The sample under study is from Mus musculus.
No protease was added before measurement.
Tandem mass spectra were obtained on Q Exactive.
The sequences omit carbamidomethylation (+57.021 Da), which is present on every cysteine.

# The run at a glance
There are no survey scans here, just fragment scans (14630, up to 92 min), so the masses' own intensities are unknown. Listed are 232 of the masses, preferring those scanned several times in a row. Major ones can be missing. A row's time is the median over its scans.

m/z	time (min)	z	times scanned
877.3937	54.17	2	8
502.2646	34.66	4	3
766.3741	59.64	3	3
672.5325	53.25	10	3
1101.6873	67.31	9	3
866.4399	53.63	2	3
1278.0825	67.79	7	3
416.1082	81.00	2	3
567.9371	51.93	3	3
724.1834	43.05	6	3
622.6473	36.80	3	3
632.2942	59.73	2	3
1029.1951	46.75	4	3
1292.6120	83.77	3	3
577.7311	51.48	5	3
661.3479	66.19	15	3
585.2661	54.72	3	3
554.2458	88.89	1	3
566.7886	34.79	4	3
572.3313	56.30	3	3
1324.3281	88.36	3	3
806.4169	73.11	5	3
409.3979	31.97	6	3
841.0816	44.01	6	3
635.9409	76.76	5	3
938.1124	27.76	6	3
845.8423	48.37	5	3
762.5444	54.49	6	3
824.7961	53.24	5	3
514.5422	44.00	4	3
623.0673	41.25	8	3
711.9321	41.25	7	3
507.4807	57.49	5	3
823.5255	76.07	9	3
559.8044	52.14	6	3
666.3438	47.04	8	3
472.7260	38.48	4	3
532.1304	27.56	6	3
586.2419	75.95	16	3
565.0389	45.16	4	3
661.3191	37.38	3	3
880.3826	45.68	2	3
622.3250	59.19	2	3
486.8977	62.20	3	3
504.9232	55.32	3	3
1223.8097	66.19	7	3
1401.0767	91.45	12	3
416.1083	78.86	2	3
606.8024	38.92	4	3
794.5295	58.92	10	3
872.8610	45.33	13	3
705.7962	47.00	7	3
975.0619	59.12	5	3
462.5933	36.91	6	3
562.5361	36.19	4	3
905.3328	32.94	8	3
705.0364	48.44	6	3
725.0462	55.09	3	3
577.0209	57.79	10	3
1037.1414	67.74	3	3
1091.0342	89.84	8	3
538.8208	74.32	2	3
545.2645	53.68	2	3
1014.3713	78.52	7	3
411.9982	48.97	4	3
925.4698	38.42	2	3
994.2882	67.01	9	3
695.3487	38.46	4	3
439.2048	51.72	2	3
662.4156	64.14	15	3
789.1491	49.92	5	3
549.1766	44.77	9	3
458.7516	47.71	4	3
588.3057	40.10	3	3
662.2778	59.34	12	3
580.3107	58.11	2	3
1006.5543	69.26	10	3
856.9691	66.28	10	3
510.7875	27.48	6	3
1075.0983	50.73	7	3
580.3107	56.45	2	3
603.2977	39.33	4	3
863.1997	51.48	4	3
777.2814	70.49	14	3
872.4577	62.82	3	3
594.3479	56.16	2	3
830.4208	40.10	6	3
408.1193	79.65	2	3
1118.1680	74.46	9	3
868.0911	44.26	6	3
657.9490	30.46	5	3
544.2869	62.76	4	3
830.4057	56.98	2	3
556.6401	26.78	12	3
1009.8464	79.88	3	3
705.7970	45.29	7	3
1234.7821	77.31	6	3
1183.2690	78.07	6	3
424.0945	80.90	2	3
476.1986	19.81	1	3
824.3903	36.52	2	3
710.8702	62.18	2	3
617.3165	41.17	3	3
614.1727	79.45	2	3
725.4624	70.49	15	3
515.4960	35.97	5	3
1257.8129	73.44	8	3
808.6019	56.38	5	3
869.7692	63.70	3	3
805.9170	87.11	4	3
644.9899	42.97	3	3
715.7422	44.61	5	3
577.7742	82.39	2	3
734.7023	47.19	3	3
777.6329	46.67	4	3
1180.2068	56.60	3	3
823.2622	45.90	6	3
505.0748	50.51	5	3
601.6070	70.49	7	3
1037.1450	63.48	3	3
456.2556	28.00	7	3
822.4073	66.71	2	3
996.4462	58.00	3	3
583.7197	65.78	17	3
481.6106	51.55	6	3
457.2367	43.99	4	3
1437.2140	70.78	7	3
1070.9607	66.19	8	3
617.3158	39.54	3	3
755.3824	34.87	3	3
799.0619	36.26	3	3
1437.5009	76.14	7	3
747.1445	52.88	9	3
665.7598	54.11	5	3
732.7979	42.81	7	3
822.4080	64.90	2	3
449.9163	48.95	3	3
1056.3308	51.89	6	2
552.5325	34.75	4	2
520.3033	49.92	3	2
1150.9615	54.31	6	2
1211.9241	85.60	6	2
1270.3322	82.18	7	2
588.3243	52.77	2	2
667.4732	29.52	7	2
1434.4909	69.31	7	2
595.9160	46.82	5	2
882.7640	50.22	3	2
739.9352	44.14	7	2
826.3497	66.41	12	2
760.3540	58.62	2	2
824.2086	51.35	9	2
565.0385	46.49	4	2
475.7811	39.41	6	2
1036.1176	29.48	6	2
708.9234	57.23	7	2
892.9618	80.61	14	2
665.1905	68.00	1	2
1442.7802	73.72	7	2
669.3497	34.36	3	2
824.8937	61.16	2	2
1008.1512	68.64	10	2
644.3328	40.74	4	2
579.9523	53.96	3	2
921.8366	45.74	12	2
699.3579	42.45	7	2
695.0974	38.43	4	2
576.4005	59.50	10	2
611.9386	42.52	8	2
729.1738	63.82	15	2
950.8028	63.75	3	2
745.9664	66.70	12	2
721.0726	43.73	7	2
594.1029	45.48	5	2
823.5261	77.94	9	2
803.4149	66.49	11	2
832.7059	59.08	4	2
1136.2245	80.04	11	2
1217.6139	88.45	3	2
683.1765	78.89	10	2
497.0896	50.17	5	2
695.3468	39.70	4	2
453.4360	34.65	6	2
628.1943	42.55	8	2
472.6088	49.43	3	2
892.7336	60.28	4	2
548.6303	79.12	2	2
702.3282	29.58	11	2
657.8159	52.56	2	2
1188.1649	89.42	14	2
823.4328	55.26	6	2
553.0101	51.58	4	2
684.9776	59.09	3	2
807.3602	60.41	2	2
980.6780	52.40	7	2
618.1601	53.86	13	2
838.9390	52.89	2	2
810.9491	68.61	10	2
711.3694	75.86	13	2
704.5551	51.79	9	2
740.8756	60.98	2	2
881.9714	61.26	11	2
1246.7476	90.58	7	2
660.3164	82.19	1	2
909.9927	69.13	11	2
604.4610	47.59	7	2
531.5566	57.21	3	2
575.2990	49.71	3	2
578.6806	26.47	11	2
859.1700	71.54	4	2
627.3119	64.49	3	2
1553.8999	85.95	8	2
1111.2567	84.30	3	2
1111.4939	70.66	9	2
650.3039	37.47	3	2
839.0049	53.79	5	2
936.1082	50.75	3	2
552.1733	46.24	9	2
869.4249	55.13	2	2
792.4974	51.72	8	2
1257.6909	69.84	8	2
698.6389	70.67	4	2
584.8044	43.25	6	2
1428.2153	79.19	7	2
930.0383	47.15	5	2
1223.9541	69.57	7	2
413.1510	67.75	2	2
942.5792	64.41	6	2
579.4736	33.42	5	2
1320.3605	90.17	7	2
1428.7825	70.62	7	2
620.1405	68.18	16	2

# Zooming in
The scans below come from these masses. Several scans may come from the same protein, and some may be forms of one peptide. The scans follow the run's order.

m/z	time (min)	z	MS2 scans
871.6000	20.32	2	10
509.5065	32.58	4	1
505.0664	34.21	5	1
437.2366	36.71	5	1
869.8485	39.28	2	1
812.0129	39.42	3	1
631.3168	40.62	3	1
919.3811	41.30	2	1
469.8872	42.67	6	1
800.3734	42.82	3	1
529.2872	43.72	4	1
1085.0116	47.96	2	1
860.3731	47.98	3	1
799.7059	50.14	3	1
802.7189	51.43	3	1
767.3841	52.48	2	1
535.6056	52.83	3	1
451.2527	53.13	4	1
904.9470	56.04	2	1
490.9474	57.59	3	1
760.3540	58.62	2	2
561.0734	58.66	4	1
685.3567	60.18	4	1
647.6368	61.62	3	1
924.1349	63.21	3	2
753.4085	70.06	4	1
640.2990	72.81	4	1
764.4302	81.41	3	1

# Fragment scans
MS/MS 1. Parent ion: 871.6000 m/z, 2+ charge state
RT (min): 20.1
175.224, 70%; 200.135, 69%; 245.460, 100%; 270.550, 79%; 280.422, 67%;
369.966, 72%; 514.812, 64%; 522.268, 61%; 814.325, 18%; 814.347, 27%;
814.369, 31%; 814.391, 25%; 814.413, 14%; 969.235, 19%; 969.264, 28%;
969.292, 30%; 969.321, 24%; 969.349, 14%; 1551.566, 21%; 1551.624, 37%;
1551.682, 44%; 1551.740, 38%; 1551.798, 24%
Potential peptides: no peptide assigned

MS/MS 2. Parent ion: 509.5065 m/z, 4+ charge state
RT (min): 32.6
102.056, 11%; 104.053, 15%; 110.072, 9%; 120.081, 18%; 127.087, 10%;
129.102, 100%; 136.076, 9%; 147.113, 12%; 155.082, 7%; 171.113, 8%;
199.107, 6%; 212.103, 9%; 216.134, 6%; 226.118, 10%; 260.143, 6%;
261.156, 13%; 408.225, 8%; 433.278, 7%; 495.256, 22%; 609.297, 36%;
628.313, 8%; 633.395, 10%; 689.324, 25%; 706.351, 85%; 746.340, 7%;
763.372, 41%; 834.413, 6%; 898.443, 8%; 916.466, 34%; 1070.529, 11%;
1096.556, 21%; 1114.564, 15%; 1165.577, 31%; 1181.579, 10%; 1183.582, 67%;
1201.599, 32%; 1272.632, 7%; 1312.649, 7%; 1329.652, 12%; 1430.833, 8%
Potential peptides:
#1 MKNIGRDTPTSAGPNSFNK (99%)
Protein: PEST proteolytic signal-containing nuclear protein (Pcnp, Q6P8I4)
Matched peaks:
129.10 → y1-H2O
706.35 → y6
1183.58 → b11-H2O
763.37 → y7
609.30 → y5
916.47 → b8
1201.60 → b11
689.32 → y6-NH3
495.26 → y4
1096.56 → b10-H2O
120.08 → imm F
1114.56 → b10
104.05 → imm M
261.16 → y2
1329.65 → b13
147.11 → y1
226.12 → int(AGP)
127.09 → int(GP-CO)
212.10 → int(PN)
408.23 → y3
171.11 → int(IG)
628.31 → b12-NH3(2+)
155.08 → int(GP)
746.34 → y7-NH3
1272.63 → b12
199.11 → int(TP)
834.41 → y8
260.14 → b2

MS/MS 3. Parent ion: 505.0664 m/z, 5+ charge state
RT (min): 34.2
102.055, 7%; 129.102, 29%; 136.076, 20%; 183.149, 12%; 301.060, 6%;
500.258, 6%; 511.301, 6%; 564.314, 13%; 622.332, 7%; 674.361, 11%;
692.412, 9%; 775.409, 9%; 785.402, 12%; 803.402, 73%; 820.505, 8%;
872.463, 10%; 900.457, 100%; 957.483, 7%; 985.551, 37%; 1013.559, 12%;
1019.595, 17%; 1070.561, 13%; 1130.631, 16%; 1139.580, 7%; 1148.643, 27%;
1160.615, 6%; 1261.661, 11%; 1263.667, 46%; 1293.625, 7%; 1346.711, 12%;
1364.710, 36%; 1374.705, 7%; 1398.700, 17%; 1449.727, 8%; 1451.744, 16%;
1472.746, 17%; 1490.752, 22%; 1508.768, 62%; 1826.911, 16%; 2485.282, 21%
Potential peptides:
#1 RKPEYEPIGSTDEAQKKFGNVK (99%)
Protein: ADP-ribosylation factor GTPase-activating protein 3 (Arfgap3, Q9D8S3)
Matched peaks:
900.46 → b7
803.40 → b6
1508.77 → y14
1263.67 → y11
1364.71 → y12
129.10 → y1-H2O
1148.64 → y10
1490.75 → y14-H2O
136.08 → imm Y
1019.60 → y9
1130.63 → y10-H2O
1451.74 → y13
564.31 → y5
1070.56 → b9
1346.71 → y12-H2O
785.40 → b6-H2O
674.36 → b5
872.46 → a7
775.41 → a6
692.41 → y6
820.51 → y7
1139.58 → b10-H2O
102.06 → imm E
511.30 → b4

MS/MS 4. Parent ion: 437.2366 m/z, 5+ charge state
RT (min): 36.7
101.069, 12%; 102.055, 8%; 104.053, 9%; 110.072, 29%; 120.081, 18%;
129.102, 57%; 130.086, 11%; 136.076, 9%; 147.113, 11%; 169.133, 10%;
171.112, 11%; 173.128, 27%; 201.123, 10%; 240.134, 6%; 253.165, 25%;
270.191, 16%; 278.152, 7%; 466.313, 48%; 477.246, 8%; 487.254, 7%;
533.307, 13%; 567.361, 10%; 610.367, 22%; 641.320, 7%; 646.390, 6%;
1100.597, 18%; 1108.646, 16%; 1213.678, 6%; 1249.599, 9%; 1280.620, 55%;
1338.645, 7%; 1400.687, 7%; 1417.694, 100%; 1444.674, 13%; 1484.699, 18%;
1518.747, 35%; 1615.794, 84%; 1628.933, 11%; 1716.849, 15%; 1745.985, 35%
Potential peptides:
#1 LRPVTPTHGFLRNTDAQMK (99%)
Protein: Synemin (Synm, Q70IV5)
Matched peaks:
1417.69 → y12
1615.79 → y14
129.10 → y1-H2O
1280.62 → y11
466.31 → b4
1518.75 → y13
110.07 → imm H
173.13 → int(VT-CO)
253.17 → b2-NH3
120.08 → imm F
270.19 → b2
1716.85 → y15
147.11 → y1
130.09 → y1-NH3
567.36 → b5
201.12 → int(VT)
104.05 → imm M
477.25 → y4
278.15 → y2
1400.69 → y12-NH3

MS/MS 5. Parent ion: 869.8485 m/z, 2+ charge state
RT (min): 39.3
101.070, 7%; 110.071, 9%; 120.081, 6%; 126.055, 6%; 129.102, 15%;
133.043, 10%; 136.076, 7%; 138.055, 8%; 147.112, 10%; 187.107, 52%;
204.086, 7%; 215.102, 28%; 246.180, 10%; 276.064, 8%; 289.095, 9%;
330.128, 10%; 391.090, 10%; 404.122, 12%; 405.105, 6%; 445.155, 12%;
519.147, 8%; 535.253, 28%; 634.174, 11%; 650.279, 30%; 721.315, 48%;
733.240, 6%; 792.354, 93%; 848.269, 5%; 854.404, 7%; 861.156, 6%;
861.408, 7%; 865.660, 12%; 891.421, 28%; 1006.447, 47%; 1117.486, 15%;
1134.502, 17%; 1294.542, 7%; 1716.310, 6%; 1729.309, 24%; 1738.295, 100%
Potential peptides:
#1 DVDDCQDVAADCEVK (99%)
Protein: Thioredoxin (Txn, P10639)
Matched peaks:
792.35 → y7
187.11 → a2
721.32 → y6
1006.45 → y9
650.28 → y5
891.42 → y8
535.25 → y4
215.10 → b2
1134.50 → y10
1117.49 → y10-NH3
129.10 → y1-H2O
445.16 → b4
404.12 → int(DCQ)
246.18 → y2
391.09 → int(DDC)
330.13 → b3
147.11 → y1
133.04 → imm C(cam)
289.10 → int(CQ)
276.06 → int(DC)
519.15 → int(DDCQ)
1294.54 → y11
101.07 → imm Q
733.24 → b6
405.11 → int(DCE)
848.27 → b7

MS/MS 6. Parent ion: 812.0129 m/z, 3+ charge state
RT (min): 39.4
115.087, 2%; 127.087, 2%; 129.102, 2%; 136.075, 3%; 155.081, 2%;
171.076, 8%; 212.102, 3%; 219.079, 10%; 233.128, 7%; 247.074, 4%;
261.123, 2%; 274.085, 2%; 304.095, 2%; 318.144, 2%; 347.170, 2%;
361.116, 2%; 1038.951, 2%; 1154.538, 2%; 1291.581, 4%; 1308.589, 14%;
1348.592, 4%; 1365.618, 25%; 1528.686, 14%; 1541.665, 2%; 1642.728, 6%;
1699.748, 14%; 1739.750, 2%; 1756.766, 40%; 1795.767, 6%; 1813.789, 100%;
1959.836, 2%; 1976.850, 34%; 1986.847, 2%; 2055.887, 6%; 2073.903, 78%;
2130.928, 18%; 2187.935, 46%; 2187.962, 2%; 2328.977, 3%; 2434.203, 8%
Potential peptides:
#1 MDGGFLDLNGESMEADIDDFSR (40%)
#2 something unlisted (60%)
Protein: Dynein axonemal heavy chain 12 (Dnah12, Q3V0Q1), if the peptide is right
Matched peaks:
2073.90 → y18
2130.93 → y19
219.08 → a2
2055.89 → y18-H2O
1795.77 → b17
247.07 → b2
304.10 → b3
361.12 → b4
2187.96 → y20

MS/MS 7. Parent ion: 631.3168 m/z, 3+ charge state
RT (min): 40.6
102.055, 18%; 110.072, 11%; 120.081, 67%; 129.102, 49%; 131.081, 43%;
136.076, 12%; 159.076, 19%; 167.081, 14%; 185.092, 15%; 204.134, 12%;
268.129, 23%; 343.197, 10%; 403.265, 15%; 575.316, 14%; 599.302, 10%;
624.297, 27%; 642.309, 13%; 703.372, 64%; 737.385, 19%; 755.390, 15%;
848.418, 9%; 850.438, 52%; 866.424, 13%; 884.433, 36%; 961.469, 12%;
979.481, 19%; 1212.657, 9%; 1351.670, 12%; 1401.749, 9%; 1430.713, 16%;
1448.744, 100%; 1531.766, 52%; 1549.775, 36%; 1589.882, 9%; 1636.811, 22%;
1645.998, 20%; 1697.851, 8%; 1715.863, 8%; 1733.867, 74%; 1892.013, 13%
Potential peptides:
#1 SAPSTPTGTLEFAGGDAKGK (99%)
Protein: AHNAK nucleoprotein (Ahnak, E9Q616)
Matched peaks:
1448.74 → y15
1733.87 → y18
120.08 → imm F
703.37 → y8
850.44 → y9
1531.77 → y16-H2O
129.10 → y1-H2O
131.08 → a2
1549.78 → y16
624.30 → b7-H2O
1636.81 → y17
979.48 → y10
159.08 → b2
102.06 → imm E
1430.71 → y15-H2O
403.27 → y4
185.09 → int(PS)
575.32 → y6
167.08 → int(PS-H2O)
642.31 → b7
961.47 → y10-H2O
204.13 → y2
1351.67 → y14
599.30 → int(PTGTLE)
1715.86 → y18-H2O

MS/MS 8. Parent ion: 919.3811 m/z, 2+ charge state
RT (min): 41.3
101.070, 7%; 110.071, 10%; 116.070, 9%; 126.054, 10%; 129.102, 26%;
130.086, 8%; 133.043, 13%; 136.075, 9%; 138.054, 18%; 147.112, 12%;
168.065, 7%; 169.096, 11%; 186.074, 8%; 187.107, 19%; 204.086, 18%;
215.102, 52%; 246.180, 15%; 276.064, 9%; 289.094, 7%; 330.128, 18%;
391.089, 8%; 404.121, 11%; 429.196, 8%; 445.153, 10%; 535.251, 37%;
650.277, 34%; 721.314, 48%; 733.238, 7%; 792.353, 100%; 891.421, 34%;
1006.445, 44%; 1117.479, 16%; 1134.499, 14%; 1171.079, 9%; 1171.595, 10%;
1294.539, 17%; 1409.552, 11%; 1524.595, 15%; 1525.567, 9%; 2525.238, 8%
Compared with scan 5, the neutral mass is about 99.07 Da heavier. Recurring here: that scan's y4, y5, y6, y7, y8, y9, y10 and y11. Moved by the same mass: that scan's b3 to 429.20 (b4 here).
Potential peptides:
#1 VDVDDCQDVAADCEVK (99%)
Protein: Thioredoxin (Txn, P10639)
Matched peaks:
792.35 → y7
215.10 → b2
721.31 → y6
1006.45 → y9
535.25 → y4
891.42 → y8
650.28 → y5
129.10 → y1-H2O
187.11 → a2
330.13 → int(DVD)
1294.54 → y11
1117.48 → y10-NH3
246.18 → y2
1524.60 → y13
1134.50 → y10
133.04 → imm C(cam)
147.11 → y1
404.12 → int(DCQ)
1409.55 → y12
445.15 → int(DVDD)
276.06 → int(DC)
429.20 → b4
391.09 → int(DDC)
130.09 → y1-NH3
289.09 → int(CQ)
101.07 → imm Q

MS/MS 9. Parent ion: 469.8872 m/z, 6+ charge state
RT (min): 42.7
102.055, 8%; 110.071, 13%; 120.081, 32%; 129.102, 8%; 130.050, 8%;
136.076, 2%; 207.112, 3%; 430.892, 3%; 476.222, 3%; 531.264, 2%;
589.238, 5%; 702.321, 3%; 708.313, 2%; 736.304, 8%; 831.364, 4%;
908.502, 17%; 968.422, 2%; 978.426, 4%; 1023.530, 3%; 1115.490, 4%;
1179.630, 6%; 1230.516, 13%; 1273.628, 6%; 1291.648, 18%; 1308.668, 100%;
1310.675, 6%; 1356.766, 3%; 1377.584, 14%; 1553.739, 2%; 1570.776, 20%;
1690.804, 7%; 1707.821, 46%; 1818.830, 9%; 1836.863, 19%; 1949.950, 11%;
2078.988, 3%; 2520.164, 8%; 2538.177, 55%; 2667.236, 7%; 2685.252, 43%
Potential peptides:
#1 (ac)-SFGRDMELEHFDERDKAQRYSR (90%)
Protein: Serine/threonine-protein kinase DCLK1 (Dclk1, Q9JLM8)
Matched peaks:
1308.67 → y10
2538.18 → y20
1707.82 → y13
2685.25 → y21
120.08 → imm F
1570.78 → y12
1836.86 → y14
1291.65 → y10-NH3
908.50 → y7
110.07 → imm H
1949.95 → y15
102.06 → a1
130.05 → b1
2520.16 → y20-H2O
736.30 → b6
2667.24 → y21-H2O
1690.80 → y13-NH3
1179.63 → y9
978.43 → b8
476.22 → int(FGRD)
2078.99 → y16
1023.53 → y8
1553.74 → y12-NH3
708.31 → a6
136.08 → imm Y

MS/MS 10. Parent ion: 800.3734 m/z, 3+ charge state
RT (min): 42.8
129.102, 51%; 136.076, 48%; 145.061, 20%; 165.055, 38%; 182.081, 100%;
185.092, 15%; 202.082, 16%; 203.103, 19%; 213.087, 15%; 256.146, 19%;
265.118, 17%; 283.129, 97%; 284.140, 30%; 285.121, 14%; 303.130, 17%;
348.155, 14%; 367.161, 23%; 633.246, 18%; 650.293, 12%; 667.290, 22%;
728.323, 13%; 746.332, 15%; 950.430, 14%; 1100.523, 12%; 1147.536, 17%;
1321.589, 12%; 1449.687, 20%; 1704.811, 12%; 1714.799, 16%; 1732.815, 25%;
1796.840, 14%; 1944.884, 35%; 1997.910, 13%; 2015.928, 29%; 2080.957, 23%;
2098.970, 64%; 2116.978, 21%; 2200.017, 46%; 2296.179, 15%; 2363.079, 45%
Potential peptides:
#1 SGGTSQDIKGSESSKPWPDATTY (99%)
Protein: Thyroid hormone receptor-associated protein 3 (Thrap3, Q569Z6)
Matched peaks:
182.08 → y1
283.13 → y2
2098.97 → b21-H2O
136.08 → imm Y
2200.02 → b22-H2O
1944.88 → b19
284.14 → int(PW)
2015.93 → b20
1732.82 → b17
667.29 → y6
2116.98 → b21
1449.69 → b15
145.06 → b2
203.10 → int(TT)
256.15 → int(PW-CO)
633.25 → b7
265.12 → y2-H2O
303.13 → b4
1714.80 → b17-H2O
202.08 → b3
213.09 → int(PD)
746.33 → b8
185.09 → int(PD-CO)
285.12 → b4-H2O
950.43 → y8
728.32 → b8-H2O
1997.91 → b20-H2O
1704.81 → a17
1321.59 → b14

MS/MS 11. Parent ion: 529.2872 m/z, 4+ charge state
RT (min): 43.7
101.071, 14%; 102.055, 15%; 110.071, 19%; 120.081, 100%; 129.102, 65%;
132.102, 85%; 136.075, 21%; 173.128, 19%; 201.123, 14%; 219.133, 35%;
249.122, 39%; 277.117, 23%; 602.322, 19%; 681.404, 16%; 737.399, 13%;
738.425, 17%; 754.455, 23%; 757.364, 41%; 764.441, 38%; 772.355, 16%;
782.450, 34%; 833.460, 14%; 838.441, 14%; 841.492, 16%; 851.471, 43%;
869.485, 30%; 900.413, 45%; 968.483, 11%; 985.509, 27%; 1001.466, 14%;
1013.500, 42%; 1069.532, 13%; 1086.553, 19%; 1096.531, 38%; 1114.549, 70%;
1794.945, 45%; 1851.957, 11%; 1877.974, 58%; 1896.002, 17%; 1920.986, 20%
Potential peptides:
#1 FEKTHEQLTPLVRSAGTSL (99%)
Protein: Apolipoprotein A-II (Apoa2, P09813)
Matched peaks:
120.08 → imm F
132.10 → y1
1114.55 → b9
1877.97 → b17-H2O
1794.95 → b16
900.41 → b7
1013.50 → b8
249.12 → a2
1096.53 → b9-H2O
219.13 → y2
985.51 → a8
277.12 → b2
1086.55 → a9
110.07 → imm H
1896.00 → b17
772.36 → b6
102.06 → imm E
101.07 → imm Q
201.12 → y2-H2O

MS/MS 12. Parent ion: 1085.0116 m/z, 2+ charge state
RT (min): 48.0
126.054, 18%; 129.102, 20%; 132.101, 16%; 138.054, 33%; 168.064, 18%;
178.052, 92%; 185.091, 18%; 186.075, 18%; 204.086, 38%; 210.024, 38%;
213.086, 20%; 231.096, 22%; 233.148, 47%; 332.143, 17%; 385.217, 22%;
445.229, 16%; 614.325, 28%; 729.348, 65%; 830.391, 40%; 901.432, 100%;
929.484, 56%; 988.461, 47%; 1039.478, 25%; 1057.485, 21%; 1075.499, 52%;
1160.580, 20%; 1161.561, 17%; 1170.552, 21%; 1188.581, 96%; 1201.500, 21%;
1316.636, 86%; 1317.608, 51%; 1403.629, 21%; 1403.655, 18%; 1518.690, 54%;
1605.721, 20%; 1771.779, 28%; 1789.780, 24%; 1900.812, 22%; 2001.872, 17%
Potential peptides:
#1 RLDTQDTASSLQSDSTTETI (99%)
Protein: Synemin (Synm, Q70IV5)
Matched peaks:
901.43 → b8
1188.58 → b11
1316.64 → b12
729.35 → b6
1518.69 → b14
1075.50 → b10
988.46 → b9
233.15 → y2
830.39 → b7
614.33 → b5
385.22 → b3
231.10 → int(TE)
1170.55 → b11-H2O
1057.49 → b10-H2O
1160.58 → a11
213.09 → int(TE-H2O)
1605.72 → b15
1403.66 → b13
332.14 → int(TTE)
132.10 → y1
445.23 → y4-H2O

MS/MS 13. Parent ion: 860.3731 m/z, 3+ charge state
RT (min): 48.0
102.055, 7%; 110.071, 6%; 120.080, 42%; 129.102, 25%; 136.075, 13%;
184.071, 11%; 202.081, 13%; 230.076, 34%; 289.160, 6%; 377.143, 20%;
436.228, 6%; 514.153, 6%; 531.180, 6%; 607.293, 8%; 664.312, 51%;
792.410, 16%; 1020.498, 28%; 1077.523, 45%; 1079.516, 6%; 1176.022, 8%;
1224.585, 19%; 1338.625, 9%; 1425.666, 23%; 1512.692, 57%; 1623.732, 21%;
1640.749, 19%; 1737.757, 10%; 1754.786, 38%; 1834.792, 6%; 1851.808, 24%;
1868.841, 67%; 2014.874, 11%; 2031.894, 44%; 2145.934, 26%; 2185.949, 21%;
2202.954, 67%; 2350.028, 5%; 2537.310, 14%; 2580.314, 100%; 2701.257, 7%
Potential peptides:
#1 NDFGNYNNQSSNFGPMKGGNFGGR (99%)
Protein: Heterogeneous nuclear ribonucleoprotein A1 (Hnrnpa1, P49312)
Matched peaks:
1868.84 → y18
2202.95 → y21
1512.69 → y15
664.31 → y7
1077.52 → y11
2031.89 → y19
120.08 → imm F
1754.79 → y17
230.08 → b2
1020.50 → y10
2145.93 → y20
1851.81 → y18-NH3
1425.67 → y14
1623.73 → y16-NH3
2185.95 → y21-NH3
377.14 → b3
1224.59 → y12
1640.75 → y16
792.41 → y8
136.08 → imm Y
202.08 → a2
2014.87 → y19-NH3
1737.76 → y17-NH3
1338.63 → y13
607.29 → y6
289.16 → y3
531.18 → b5-NH3
436.23 → y4
2350.03 → y22

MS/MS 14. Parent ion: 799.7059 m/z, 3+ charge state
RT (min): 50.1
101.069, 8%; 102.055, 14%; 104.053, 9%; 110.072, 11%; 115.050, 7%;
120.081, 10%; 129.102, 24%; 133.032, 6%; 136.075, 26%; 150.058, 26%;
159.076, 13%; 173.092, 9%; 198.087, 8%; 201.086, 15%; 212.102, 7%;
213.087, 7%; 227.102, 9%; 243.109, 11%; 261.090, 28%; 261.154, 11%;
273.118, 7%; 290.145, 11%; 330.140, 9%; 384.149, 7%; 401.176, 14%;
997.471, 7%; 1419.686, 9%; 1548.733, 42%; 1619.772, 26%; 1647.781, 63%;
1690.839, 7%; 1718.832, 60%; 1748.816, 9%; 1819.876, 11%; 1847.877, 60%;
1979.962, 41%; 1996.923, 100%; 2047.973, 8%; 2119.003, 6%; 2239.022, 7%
Potential peptides:
#1 ASGGQPPNYERIKEEYEVAEM (90%)
Protein: Interferon-induced transmembrane protein 3 (Ifitm3, Q9CQW9)
Matched peaks:
1996.92 → y16
261.09 → y2-H2O
150.06 → y1
136.08 → imm Y
401.18 → b5
102.06 → imm E
159.08 → b2
243.11 → int(GGQ)
104.05 → imm M
330.14 → int(SGGQ)
2047.97 → b18
198.09 → b3-H2O
2239.02 → y19
273.12 → b4
384.15 → b5-NH3
2119.00 → b19

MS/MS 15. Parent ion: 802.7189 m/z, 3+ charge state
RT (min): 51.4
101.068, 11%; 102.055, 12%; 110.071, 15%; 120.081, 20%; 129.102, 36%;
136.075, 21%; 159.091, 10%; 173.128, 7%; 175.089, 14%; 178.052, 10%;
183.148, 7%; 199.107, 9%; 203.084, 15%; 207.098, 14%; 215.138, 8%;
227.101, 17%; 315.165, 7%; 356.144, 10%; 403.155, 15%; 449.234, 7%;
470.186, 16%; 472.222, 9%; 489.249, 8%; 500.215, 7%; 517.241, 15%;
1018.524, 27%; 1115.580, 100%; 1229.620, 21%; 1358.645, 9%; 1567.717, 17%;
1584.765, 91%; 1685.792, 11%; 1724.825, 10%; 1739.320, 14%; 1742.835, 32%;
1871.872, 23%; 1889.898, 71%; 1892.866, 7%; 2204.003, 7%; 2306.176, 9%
Potential peptides:
#1 MASNIFGTPEENPPSWAKSAGSK (90%)
Protein: Jupiter microtubule associated homolog 1 (Jpt1, P97825)
Matched peaks:
1115.58 → y11
1584.77 → y15
1889.90 → y18
129.10 → y1-H2O
1742.84 → y17
1018.52 → y10
1871.87 → y18-H2O
1229.62 → y12
120.08 → imm F
227.10 → int(PE)
1567.72 → y15-NH3
470.19 → int(PEEN)
203.08 → b2
517.24 → b5
175.09 → a2
102.06 → imm E
1685.79 → y16
356.14 → int(PEE)
1724.83 → y17-H2O
159.09 → imm W
199.11 → int(TP)
489.25 → a5
315.17 → int(SNI)
500.22 → b5-NH3
449.23 → y5

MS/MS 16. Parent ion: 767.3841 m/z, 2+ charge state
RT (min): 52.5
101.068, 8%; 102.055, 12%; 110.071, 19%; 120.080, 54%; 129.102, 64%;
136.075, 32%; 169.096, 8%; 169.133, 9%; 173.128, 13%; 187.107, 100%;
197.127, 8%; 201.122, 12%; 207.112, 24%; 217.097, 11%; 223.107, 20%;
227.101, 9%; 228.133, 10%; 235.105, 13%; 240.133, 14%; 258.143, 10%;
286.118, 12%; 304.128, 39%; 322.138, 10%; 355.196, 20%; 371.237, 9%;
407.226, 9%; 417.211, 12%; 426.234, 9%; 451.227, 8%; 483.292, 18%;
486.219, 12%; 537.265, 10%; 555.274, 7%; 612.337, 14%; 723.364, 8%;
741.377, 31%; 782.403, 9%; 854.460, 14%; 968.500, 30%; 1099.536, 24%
Potential peptides:
#1 FSSLMNLEEKPAPA (99%)
Protein: Apolipoprotein A-II (Apoa2, P09813)
Matched peaks:
187.11 → y2
120.08 → imm F
304.13 → b3-H2O
741.38 → y7
968.50 → y9
207.11 → a2
1099.54 → y10
355.20 → y4
483.29 → y5
240.13 → y3-H2O
612.34 → y6
854.46 → y8
235.11 → b2
173.13 → int(SL-CO)
417.21 → b4-H2O
201.12 → int(SL)
486.22 → int(NLEE)
102.06 → imm E
217.10 → b2-H2O
228.13 → int(NL)
322.14 → b3
258.14 → y3
426.23 → int(EKPA)
169.10 → y2-H2O
723.36 → y7-H2O

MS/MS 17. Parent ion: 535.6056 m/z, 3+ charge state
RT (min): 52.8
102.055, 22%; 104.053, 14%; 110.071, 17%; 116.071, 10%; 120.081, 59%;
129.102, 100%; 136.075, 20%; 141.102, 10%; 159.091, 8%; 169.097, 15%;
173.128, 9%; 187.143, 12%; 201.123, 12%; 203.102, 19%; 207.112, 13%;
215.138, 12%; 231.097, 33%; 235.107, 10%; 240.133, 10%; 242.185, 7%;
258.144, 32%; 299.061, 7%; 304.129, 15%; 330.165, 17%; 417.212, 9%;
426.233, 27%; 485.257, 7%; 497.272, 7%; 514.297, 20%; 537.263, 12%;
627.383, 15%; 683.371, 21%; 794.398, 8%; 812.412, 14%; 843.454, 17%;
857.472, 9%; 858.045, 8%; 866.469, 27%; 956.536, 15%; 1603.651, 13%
Compared with scan 16, the neutral mass is about 71.04 Da heavier. Shared peaks include that scan's b2. Shifted by that mass: that scan's y2 to 258.14 (y3 here), y4 to 426.23 (y5 here), y6 to 683.37 (y7 here), y7 to 812.41 (y8 here).
Potential peptides:
#1 FSSLMNLEEKPAPAA (90%)
Protein: Apolipoprotein A-II (Apoa2, P09813)
Matched peaks:
120.08 → imm F
258.14 → y3
426.23 → y5
102.06 → imm E
683.37 → y7
304.13 → b3-H2O
812.41 → y8
104.05 → imm M
207.11 → a2
240.13 → y3-H2O
235.11 → b2
417.21 → b4-H2O
794.40 → y8-H2O

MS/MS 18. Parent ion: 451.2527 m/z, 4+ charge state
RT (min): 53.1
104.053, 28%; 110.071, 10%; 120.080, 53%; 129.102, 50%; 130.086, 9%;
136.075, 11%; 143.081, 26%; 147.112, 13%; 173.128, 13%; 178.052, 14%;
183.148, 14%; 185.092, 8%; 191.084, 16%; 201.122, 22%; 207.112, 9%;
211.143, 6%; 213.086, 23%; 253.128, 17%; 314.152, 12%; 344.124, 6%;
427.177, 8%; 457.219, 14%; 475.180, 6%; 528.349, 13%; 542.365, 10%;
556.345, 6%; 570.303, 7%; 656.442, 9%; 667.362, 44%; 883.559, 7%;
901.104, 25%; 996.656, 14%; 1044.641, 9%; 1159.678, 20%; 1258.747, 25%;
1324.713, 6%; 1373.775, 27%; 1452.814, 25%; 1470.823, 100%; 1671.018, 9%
Potential peptides:
#1 ISMPDFDLNLKGPKVK (99%)
Protein: AHNAK nucleoprotein (Ahnak, E9Q616)
Matched peaks:
1470.82 → y13
120.08 → imm F
129.10 → y1-H2O
104.05 → imm M
1373.78 → y12
1258.75 → y11
1452.81 → y13-H2O
213.09 → int(PD)
201.12 → b2
996.66 → y9
173.13 → a2
147.11 → y1
528.35 → y5
314.15 → b3-H2O
656.44 → y6
130.09 → y1-NH3
185.09 → int(PD-CO)
883.56 → y8
475.18 → int(PDFD)
556.35 → y10(2+)
344.12 → int(MPD)

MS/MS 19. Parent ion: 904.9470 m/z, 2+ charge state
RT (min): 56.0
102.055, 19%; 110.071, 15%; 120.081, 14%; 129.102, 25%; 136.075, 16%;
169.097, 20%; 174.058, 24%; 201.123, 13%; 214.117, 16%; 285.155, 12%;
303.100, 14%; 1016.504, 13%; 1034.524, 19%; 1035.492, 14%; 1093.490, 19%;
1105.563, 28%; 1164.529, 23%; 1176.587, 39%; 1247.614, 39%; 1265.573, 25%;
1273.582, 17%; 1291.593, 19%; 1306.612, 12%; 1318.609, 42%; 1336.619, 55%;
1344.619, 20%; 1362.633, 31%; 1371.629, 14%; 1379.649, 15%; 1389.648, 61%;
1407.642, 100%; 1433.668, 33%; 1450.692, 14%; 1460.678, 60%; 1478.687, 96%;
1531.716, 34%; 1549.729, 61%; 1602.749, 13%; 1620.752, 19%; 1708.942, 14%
Potential peptides:
#1 (ac)-MEPLHKDAETAAAAAAVA (98%)
Protein: Protein stum homolog (Stum, Q0VBF8)
Matched peaks:
1407.64 → b13
1478.69 → b14
1389.65 → b13-H2O
1549.73 → b15
1460.68 → b14-H2O
1336.62 → b12
1318.61 → b12-H2O
1531.72 → b15-H2O
1265.57 → b11
174.06 → b1
1093.49 → b9
1620.75 → b16
102.06 → imm E
214.12 → int(AAA)
110.07 → imm H
1379.65 → a13
303.10 → b2
1450.69 → a14
1602.75 → b16-H2O
285.16 → int(AAAA)

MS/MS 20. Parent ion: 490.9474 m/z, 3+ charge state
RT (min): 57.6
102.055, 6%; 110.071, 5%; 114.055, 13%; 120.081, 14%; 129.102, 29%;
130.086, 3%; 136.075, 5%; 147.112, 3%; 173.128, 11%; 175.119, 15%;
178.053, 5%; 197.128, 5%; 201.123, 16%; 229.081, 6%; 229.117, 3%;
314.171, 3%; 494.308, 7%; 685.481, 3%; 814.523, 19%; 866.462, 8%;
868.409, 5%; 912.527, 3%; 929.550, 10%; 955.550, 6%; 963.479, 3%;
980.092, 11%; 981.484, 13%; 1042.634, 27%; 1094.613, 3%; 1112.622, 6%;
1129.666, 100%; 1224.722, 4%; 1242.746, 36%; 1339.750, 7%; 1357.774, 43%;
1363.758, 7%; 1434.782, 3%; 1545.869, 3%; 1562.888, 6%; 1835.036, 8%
Potential peptides:
#1 (ac)-ADLSLDELIRKR (99%)
Protein: Polymerase delta-interacting protein 3 (Poldip3, Q8BG81)
Matched peaks:
1129.67 → y9
1357.77 → y11
1242.75 → y10
1042.63 → y8
814.52 → y6
201.12 → int(LS)
175.12 → y1
114.06 → b1
173.13 → int(LS-CO)
929.55 → y7
229.08 → b2
102.06 → imm E
685.48 → y5
229.12 → int(DL)
314.17 → a3
912.53 → y7-NH3

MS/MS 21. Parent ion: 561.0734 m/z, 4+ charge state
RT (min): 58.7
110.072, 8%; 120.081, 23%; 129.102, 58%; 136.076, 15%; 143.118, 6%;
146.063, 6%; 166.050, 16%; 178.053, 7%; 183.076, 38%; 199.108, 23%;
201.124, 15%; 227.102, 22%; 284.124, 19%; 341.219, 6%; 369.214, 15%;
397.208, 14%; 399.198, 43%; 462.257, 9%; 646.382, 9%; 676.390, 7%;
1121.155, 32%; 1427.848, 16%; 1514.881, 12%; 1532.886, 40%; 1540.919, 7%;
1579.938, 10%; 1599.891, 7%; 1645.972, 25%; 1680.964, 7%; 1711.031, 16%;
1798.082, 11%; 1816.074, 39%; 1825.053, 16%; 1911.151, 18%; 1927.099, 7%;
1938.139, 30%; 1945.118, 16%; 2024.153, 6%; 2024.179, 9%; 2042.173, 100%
Potential peptides:
#1 AQPEGLLGTDTLKKLTIKDLS (90%)
Protein: Hormone-sensitive lipase (Lipe, P54310)
Matched peaks:
2042.17 → y19
1532.89 → y14
1816.07 → y17
183.08 → b2-NH3
1645.97 → y15
199.11 → int(PE-CO)
227.10 → int(PE)
284.12 → int(PEG)
1945.12 → y18
201.12 → y2-H2O
397.21 → int(PEGL)
1514.88 → y14-H2O
1798.08 → y17-H2O
462.26 → y4
676.39 → y6
1927.10 → y18-H2O
2024.15 → y19-H2O
341.22 → int(GLLG)

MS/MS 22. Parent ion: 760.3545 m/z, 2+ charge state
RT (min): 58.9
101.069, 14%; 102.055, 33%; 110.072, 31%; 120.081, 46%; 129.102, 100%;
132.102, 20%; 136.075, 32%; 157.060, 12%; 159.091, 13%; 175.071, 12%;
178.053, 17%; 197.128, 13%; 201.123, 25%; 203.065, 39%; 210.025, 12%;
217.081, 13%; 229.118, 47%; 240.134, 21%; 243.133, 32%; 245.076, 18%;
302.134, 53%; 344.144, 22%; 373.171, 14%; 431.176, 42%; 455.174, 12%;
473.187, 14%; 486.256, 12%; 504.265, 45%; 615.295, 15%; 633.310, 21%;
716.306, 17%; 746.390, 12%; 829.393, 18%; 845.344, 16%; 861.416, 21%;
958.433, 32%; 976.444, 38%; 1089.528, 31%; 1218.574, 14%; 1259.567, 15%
Potential peptides:
#1 SDVELDDLEKDEL (99%)
Protein: Protein disulfide-isomerase A6 (Pdia6, Q922R8)
Matched peaks:
302.13 → b3
229.12 → int(VE)
504.27 → y4
431.18 → b4
203.07 → b2
976.44 → y8
102.06 → imm E
958.43 → y8-H2O
243.13 → y2-H2O
1089.53 → y9
201.12 → int(VE-CO)
344.14 → int(DVE)
861.42 → y7
633.31 → y5
132.10 → y1
245.08 → int(DE)
615.30 → y5-H2O
1259.57 → b11
473.19 → int(ELDD)
1218.57 → y10
373.17 → int(EKD)
217.08 → int(DE-CO)
746.39 → y6
175.07 → a2
486.26 → y4-H2O

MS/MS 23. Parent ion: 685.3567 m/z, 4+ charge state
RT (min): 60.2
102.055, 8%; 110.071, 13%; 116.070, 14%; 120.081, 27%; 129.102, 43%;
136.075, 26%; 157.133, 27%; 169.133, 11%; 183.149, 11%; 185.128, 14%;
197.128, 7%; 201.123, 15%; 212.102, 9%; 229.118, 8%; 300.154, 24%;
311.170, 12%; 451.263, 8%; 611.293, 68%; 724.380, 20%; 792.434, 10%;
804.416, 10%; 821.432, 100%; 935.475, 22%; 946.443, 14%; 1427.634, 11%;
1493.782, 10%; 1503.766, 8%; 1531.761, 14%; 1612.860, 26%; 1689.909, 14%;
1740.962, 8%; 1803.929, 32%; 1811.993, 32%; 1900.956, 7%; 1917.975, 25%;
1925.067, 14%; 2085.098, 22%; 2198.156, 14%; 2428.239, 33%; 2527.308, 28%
Potential peptides:
#1 NPVDDICIAKPRDIPVNPLCIYR (99%)
Protein: Antithrombin-III (Serpinc1, P32261)
Matched peaks:
821.43 → y6
611.29 → y4
2428.24 → y20
1803.93 → b16
1811.99 → y15
2527.31 → y21
157.13 → int(IA-CO)
136.08 → imm Y
1612.86 → y13
1917.98 → b17
2085.10 → y17
935.48 → y7
724.38 → y5
201.12 → int(DI-CO)
185.13 → int(IA)
1925.07 → y16
311.17 → b3
169.13 → int(PV-CO)
804.42 → b14(2+)
212.10 → b2
1740.96 → y14
229.12 → int(DI)
451.26 → y3
1900.96 → b17-NH3
197.13 → int(PV)

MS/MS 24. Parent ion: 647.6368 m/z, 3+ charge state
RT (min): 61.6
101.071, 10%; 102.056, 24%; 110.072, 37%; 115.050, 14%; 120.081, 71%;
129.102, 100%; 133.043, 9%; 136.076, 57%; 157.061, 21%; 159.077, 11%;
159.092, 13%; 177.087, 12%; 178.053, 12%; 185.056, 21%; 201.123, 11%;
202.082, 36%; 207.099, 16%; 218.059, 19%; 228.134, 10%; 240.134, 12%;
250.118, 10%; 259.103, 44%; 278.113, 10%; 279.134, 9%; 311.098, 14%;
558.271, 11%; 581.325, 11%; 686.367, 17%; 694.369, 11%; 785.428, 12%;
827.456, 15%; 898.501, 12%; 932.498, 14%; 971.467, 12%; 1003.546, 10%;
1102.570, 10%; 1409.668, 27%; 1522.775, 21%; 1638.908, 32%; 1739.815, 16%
Potential peptides:
#1 SNGCINYEAFVKHIMAS (99%)
Protein: Myosin light chain 3 (Myl3, P09542)
Matched peaks:
120.08 → imm F
136.08 → imm Y
259.10 → b3
110.07 → imm H
202.08 → b2
1409.67 → y12
102.06 → imm E
185.06 → b2-NH3
1522.78 → y13
218.06 → int(GC)
686.37 → y6
1739.82 → y15
932.50 → y8
177.09 → y2
785.43 → y7
159.08 → y2-H2O
558.27 → y5
1003.55 → y9
250.12 → int(NY-CO)
228.13 → int(IN)
278.11 → int(NY)
133.04 → imm C(cam)

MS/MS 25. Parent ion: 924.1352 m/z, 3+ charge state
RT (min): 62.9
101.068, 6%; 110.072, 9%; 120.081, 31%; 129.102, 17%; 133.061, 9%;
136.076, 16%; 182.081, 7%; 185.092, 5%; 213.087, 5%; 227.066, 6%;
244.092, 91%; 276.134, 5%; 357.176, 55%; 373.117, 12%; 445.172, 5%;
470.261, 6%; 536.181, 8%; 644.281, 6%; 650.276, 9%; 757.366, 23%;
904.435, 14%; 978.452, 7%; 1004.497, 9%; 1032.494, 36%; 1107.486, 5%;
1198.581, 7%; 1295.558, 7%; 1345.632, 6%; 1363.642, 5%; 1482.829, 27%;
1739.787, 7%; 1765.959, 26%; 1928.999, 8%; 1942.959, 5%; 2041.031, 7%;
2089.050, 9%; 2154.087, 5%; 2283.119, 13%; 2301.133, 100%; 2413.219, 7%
Potential peptides:
#1 DQILPDCYPWPAEVQKIQTKVNQ (90%)
Protein: NADP-dependent malic enzyme (Me1, P06801)
Matched peaks:
2301.13 → y19
244.09 → b2
357.18 → b3
1482.83 → y13
1765.96 → y15
136.08 → imm Y
2283.12 → b19
373.12 → int(PDC)
2089.05 → y17
536.18 → int(PDCY)
470.26 → b4
227.07 → b2-NH3
213.09 → int(PD)
185.09 → int(PD-CO)

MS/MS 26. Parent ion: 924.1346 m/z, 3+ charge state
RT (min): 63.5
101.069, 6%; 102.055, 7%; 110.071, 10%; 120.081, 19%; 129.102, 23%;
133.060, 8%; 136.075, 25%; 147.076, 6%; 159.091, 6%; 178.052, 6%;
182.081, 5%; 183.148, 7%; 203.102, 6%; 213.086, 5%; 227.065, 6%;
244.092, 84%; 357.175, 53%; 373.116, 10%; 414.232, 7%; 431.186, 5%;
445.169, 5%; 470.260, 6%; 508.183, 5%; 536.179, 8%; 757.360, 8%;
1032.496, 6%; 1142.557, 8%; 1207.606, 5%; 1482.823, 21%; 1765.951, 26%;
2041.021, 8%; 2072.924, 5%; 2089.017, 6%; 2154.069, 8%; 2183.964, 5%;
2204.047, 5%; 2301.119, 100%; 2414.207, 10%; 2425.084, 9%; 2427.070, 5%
The same precursor as scan 25. Recurring here: scan 25's b2, b3, b4, y13, y15 and y19.
Potential peptides:
#1 DQILPDCYPWPAEVQKIQTKVNQ (90%)
Protein: NADP-dependent malic enzyme (Me1, P06801)
Matched peaks:
2301.12 → y19
244.09 → b2
357.18 → b3
1765.95 → y15
136.08 → imm Y
1482.82 → y13
2414.21 → y20
373.12 → int(PDC)
1142.56 → y19-NH3(2+)
536.18 → int(PDCY)
102.06 → imm E
227.07 → b2-NH3
147.08 → y1
470.26 → b4
159.09 → imm W
1207.61 → y20(2+)
213.09 → int(PD)

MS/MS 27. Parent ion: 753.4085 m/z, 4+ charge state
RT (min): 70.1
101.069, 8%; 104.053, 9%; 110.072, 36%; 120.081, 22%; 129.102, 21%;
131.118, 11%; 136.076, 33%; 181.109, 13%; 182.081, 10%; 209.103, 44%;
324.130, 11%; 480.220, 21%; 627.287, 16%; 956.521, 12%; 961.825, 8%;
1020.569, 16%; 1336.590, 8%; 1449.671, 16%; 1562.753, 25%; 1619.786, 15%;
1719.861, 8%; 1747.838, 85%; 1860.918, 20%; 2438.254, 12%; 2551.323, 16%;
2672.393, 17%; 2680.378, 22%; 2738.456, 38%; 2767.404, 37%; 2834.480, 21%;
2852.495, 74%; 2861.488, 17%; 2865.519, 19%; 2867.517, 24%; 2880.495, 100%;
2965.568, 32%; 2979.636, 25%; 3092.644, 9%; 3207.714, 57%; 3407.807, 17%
Potential peptides: no peptide assigned

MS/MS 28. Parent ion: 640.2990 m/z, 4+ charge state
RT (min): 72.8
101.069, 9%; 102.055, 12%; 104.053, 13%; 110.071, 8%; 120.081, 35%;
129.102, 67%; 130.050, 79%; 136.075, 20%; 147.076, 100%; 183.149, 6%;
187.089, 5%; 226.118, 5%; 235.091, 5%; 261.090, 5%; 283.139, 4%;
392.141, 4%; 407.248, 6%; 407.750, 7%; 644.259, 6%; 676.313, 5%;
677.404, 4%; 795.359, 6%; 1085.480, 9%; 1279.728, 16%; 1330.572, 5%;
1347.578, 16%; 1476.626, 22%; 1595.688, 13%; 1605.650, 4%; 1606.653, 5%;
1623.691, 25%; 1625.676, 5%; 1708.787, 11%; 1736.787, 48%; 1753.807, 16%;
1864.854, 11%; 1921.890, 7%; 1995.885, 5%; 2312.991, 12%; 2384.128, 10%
Potential peptides:
#1 GDKNNDGRIDFDEFLKMMEGVQ (90%)
Protein: Troponin C, skeletal muscle (Tnnc2, P20801)
Matched peaks:
147.08 → y1
130.05 → y1-NH3
1736.79 → b15
120.08 → imm F
1623.69 → b14
1476.63 → b13
1347.58 → b12
104.05 → imm M
1595.69 → a14
2312.99 → b20
102.06 → imm E
1708.79 → a15
1864.85 → b16
101.07 → imm Q
1085.48 → b10
644.26 → b6
1606.65 → b14-NH3
1995.89 → b17
261.09 → int(ME)
1330.57 → b12-NH3
392.14 → int(FDE)
1605.65 → b14-H2O
283.14 → b3-H2O

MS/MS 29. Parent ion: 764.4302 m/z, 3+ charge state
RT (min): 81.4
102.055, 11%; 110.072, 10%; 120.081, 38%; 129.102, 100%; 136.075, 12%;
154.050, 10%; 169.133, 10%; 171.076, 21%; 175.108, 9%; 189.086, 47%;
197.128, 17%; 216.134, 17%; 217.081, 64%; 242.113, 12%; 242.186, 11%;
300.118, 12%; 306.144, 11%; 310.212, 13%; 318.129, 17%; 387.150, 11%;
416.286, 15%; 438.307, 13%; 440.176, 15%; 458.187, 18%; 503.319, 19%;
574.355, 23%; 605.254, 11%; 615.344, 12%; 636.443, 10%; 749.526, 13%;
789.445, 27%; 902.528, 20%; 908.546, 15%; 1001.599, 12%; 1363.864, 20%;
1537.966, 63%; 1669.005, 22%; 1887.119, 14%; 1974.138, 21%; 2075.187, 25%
Potential peptides:
#1 SETSAFMPVLKVVLSQASKLGV (99%)
Protein: Protein transport protein Sec31A (Sec31a, Q3UPL0)
Matched peaks:
217.08 → b2
1537.97 → y15
189.09 → a2
120.08 → imm F
789.45 → y8
2075.19 → y20
574.36 → y6
1669.01 → y16
1974.14 → y19
902.53 → y9
503.32 → y5
458.19 → b5-H2O
318.13 → b3
216.13 → int(SK)
197.13 → int(PV)
908.55 → y17(2+)
416.29 → y4
1887.12 → y18
438.31 → int(PVLK)
310.21 → int(PVL)
1001.60 → y10
300.12 → b3-H2O
242.19 → int(LK)
306.14 → int(SAF)
605.25 → b6-H2O
387.15 → b4-H2O
102.06 → imm E
169.13 → int(PV-CO)
636.44 → int(PVLKVV)
175.11 → y2

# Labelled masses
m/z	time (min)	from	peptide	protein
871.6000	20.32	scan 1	unassigned	-
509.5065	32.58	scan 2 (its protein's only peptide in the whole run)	MKNIGRDTPTSAGPNSFNK	Pcnp (rests on one peptide)
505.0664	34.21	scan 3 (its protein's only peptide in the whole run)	RKPEYEPIGSTDEAQKKFGNVK	Arfgap3 (rests on one peptide)
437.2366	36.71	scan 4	LRPVTPTHGFLRNTDAQMK	Synm
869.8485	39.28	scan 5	DVDDCQDVAADCEVK	Txn
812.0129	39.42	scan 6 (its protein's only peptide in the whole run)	MDGGFLDLNGESMEADIDDFSR (only a guess)	Dnah12, if the peptide is right (rests on one peptide)
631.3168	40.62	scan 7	SAPSTPTGTLEFAGGDAKGK	Ahnak
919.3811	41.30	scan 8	VDVDDCQDVAADCEVK	Txn
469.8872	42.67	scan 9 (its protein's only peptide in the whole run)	(ac)-SFGRDMELEHFDERDKAQRYSR	Dclk1 (rests on one peptide)
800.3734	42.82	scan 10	SGGTSQDIKGSESSKPWPDATTY	Thrap3
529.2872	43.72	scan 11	FEKTHEQLTPLVRSAGTSL	Apoa2
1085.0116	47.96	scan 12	RLDTQDTASSLQSDSTTETI	Synm
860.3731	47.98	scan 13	NDFGNYNNQSSNFGPMKGGNFGGR	Hnrnpa1
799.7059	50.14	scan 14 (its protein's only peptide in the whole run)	ASGGQPPNYERIKEEYEVAEM	Ifitm3 (rests on one peptide)
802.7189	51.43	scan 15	MASNIFGTPEENPPSWAKSAGSK	Jpt1
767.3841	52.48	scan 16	FSSLMNLEEKPAPA	Apoa2
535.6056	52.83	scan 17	FSSLMNLEEKPAPAA	Apoa2
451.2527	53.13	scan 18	ISMPDFDLNLKGPKVK	Ahnak
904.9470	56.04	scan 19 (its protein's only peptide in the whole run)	(ac)-MEPLHKDAETAAAAAAVA	Stum (rests on one peptide)
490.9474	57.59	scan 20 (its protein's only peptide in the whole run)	(ac)-ADLSLDELIRKR	Poldip3 (rests on one peptide)
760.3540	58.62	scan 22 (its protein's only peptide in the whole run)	SDVELDDLEKDEL	Pdia6 (rests on one peptide)
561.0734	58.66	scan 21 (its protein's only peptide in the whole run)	AQPEGLLGTDTLKKLTIKDLS	Lipe (rests on one peptide)
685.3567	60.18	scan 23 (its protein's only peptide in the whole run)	NPVDDICIAKPRDIPVNPLCIYR	Serpinc1 (rests on one peptide)
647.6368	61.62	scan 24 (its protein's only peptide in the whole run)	SNGCINYEAFVKHIMAS	Myl3 (rests on one peptide)
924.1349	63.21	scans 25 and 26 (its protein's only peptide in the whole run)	DQILPDCYPWPAEVQKIQTKVNQ	Me1 (rests on one peptide)
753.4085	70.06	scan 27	unassigned	-
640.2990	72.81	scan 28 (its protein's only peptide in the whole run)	GDKNNDGRIDFDEFLKMMEGVQ	Tnnc2 (rests on one peptide)
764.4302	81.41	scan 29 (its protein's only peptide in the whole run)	SETSAFMPVLKVVLSQASKLGV	Sec31a (rests on one peptide)

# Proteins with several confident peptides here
- Scans 4 and 12: 2 peptides of Synemin (Synm, Q70IV5). These scans cover residues 426-444 and 621-640 of its 1561 residues.
- Scans 5 and 8: 2 peptides of Thioredoxin (Txn, P10639). These scans cover residues 57-72 of its 105 residues.
- Scans 7 and 18: 2 peptides of AHNAK nucleoprotein (Ahnak, E9Q616). These scans cover residues 4237-4252 and 5563-5582 of its 5656 residues.
- Scans 11, 16 and 17: 3 peptides of Apolipoprotein A-II (Apoa2, P09813). These scans cover residues 65-83 and 87-101 of its 102 residues.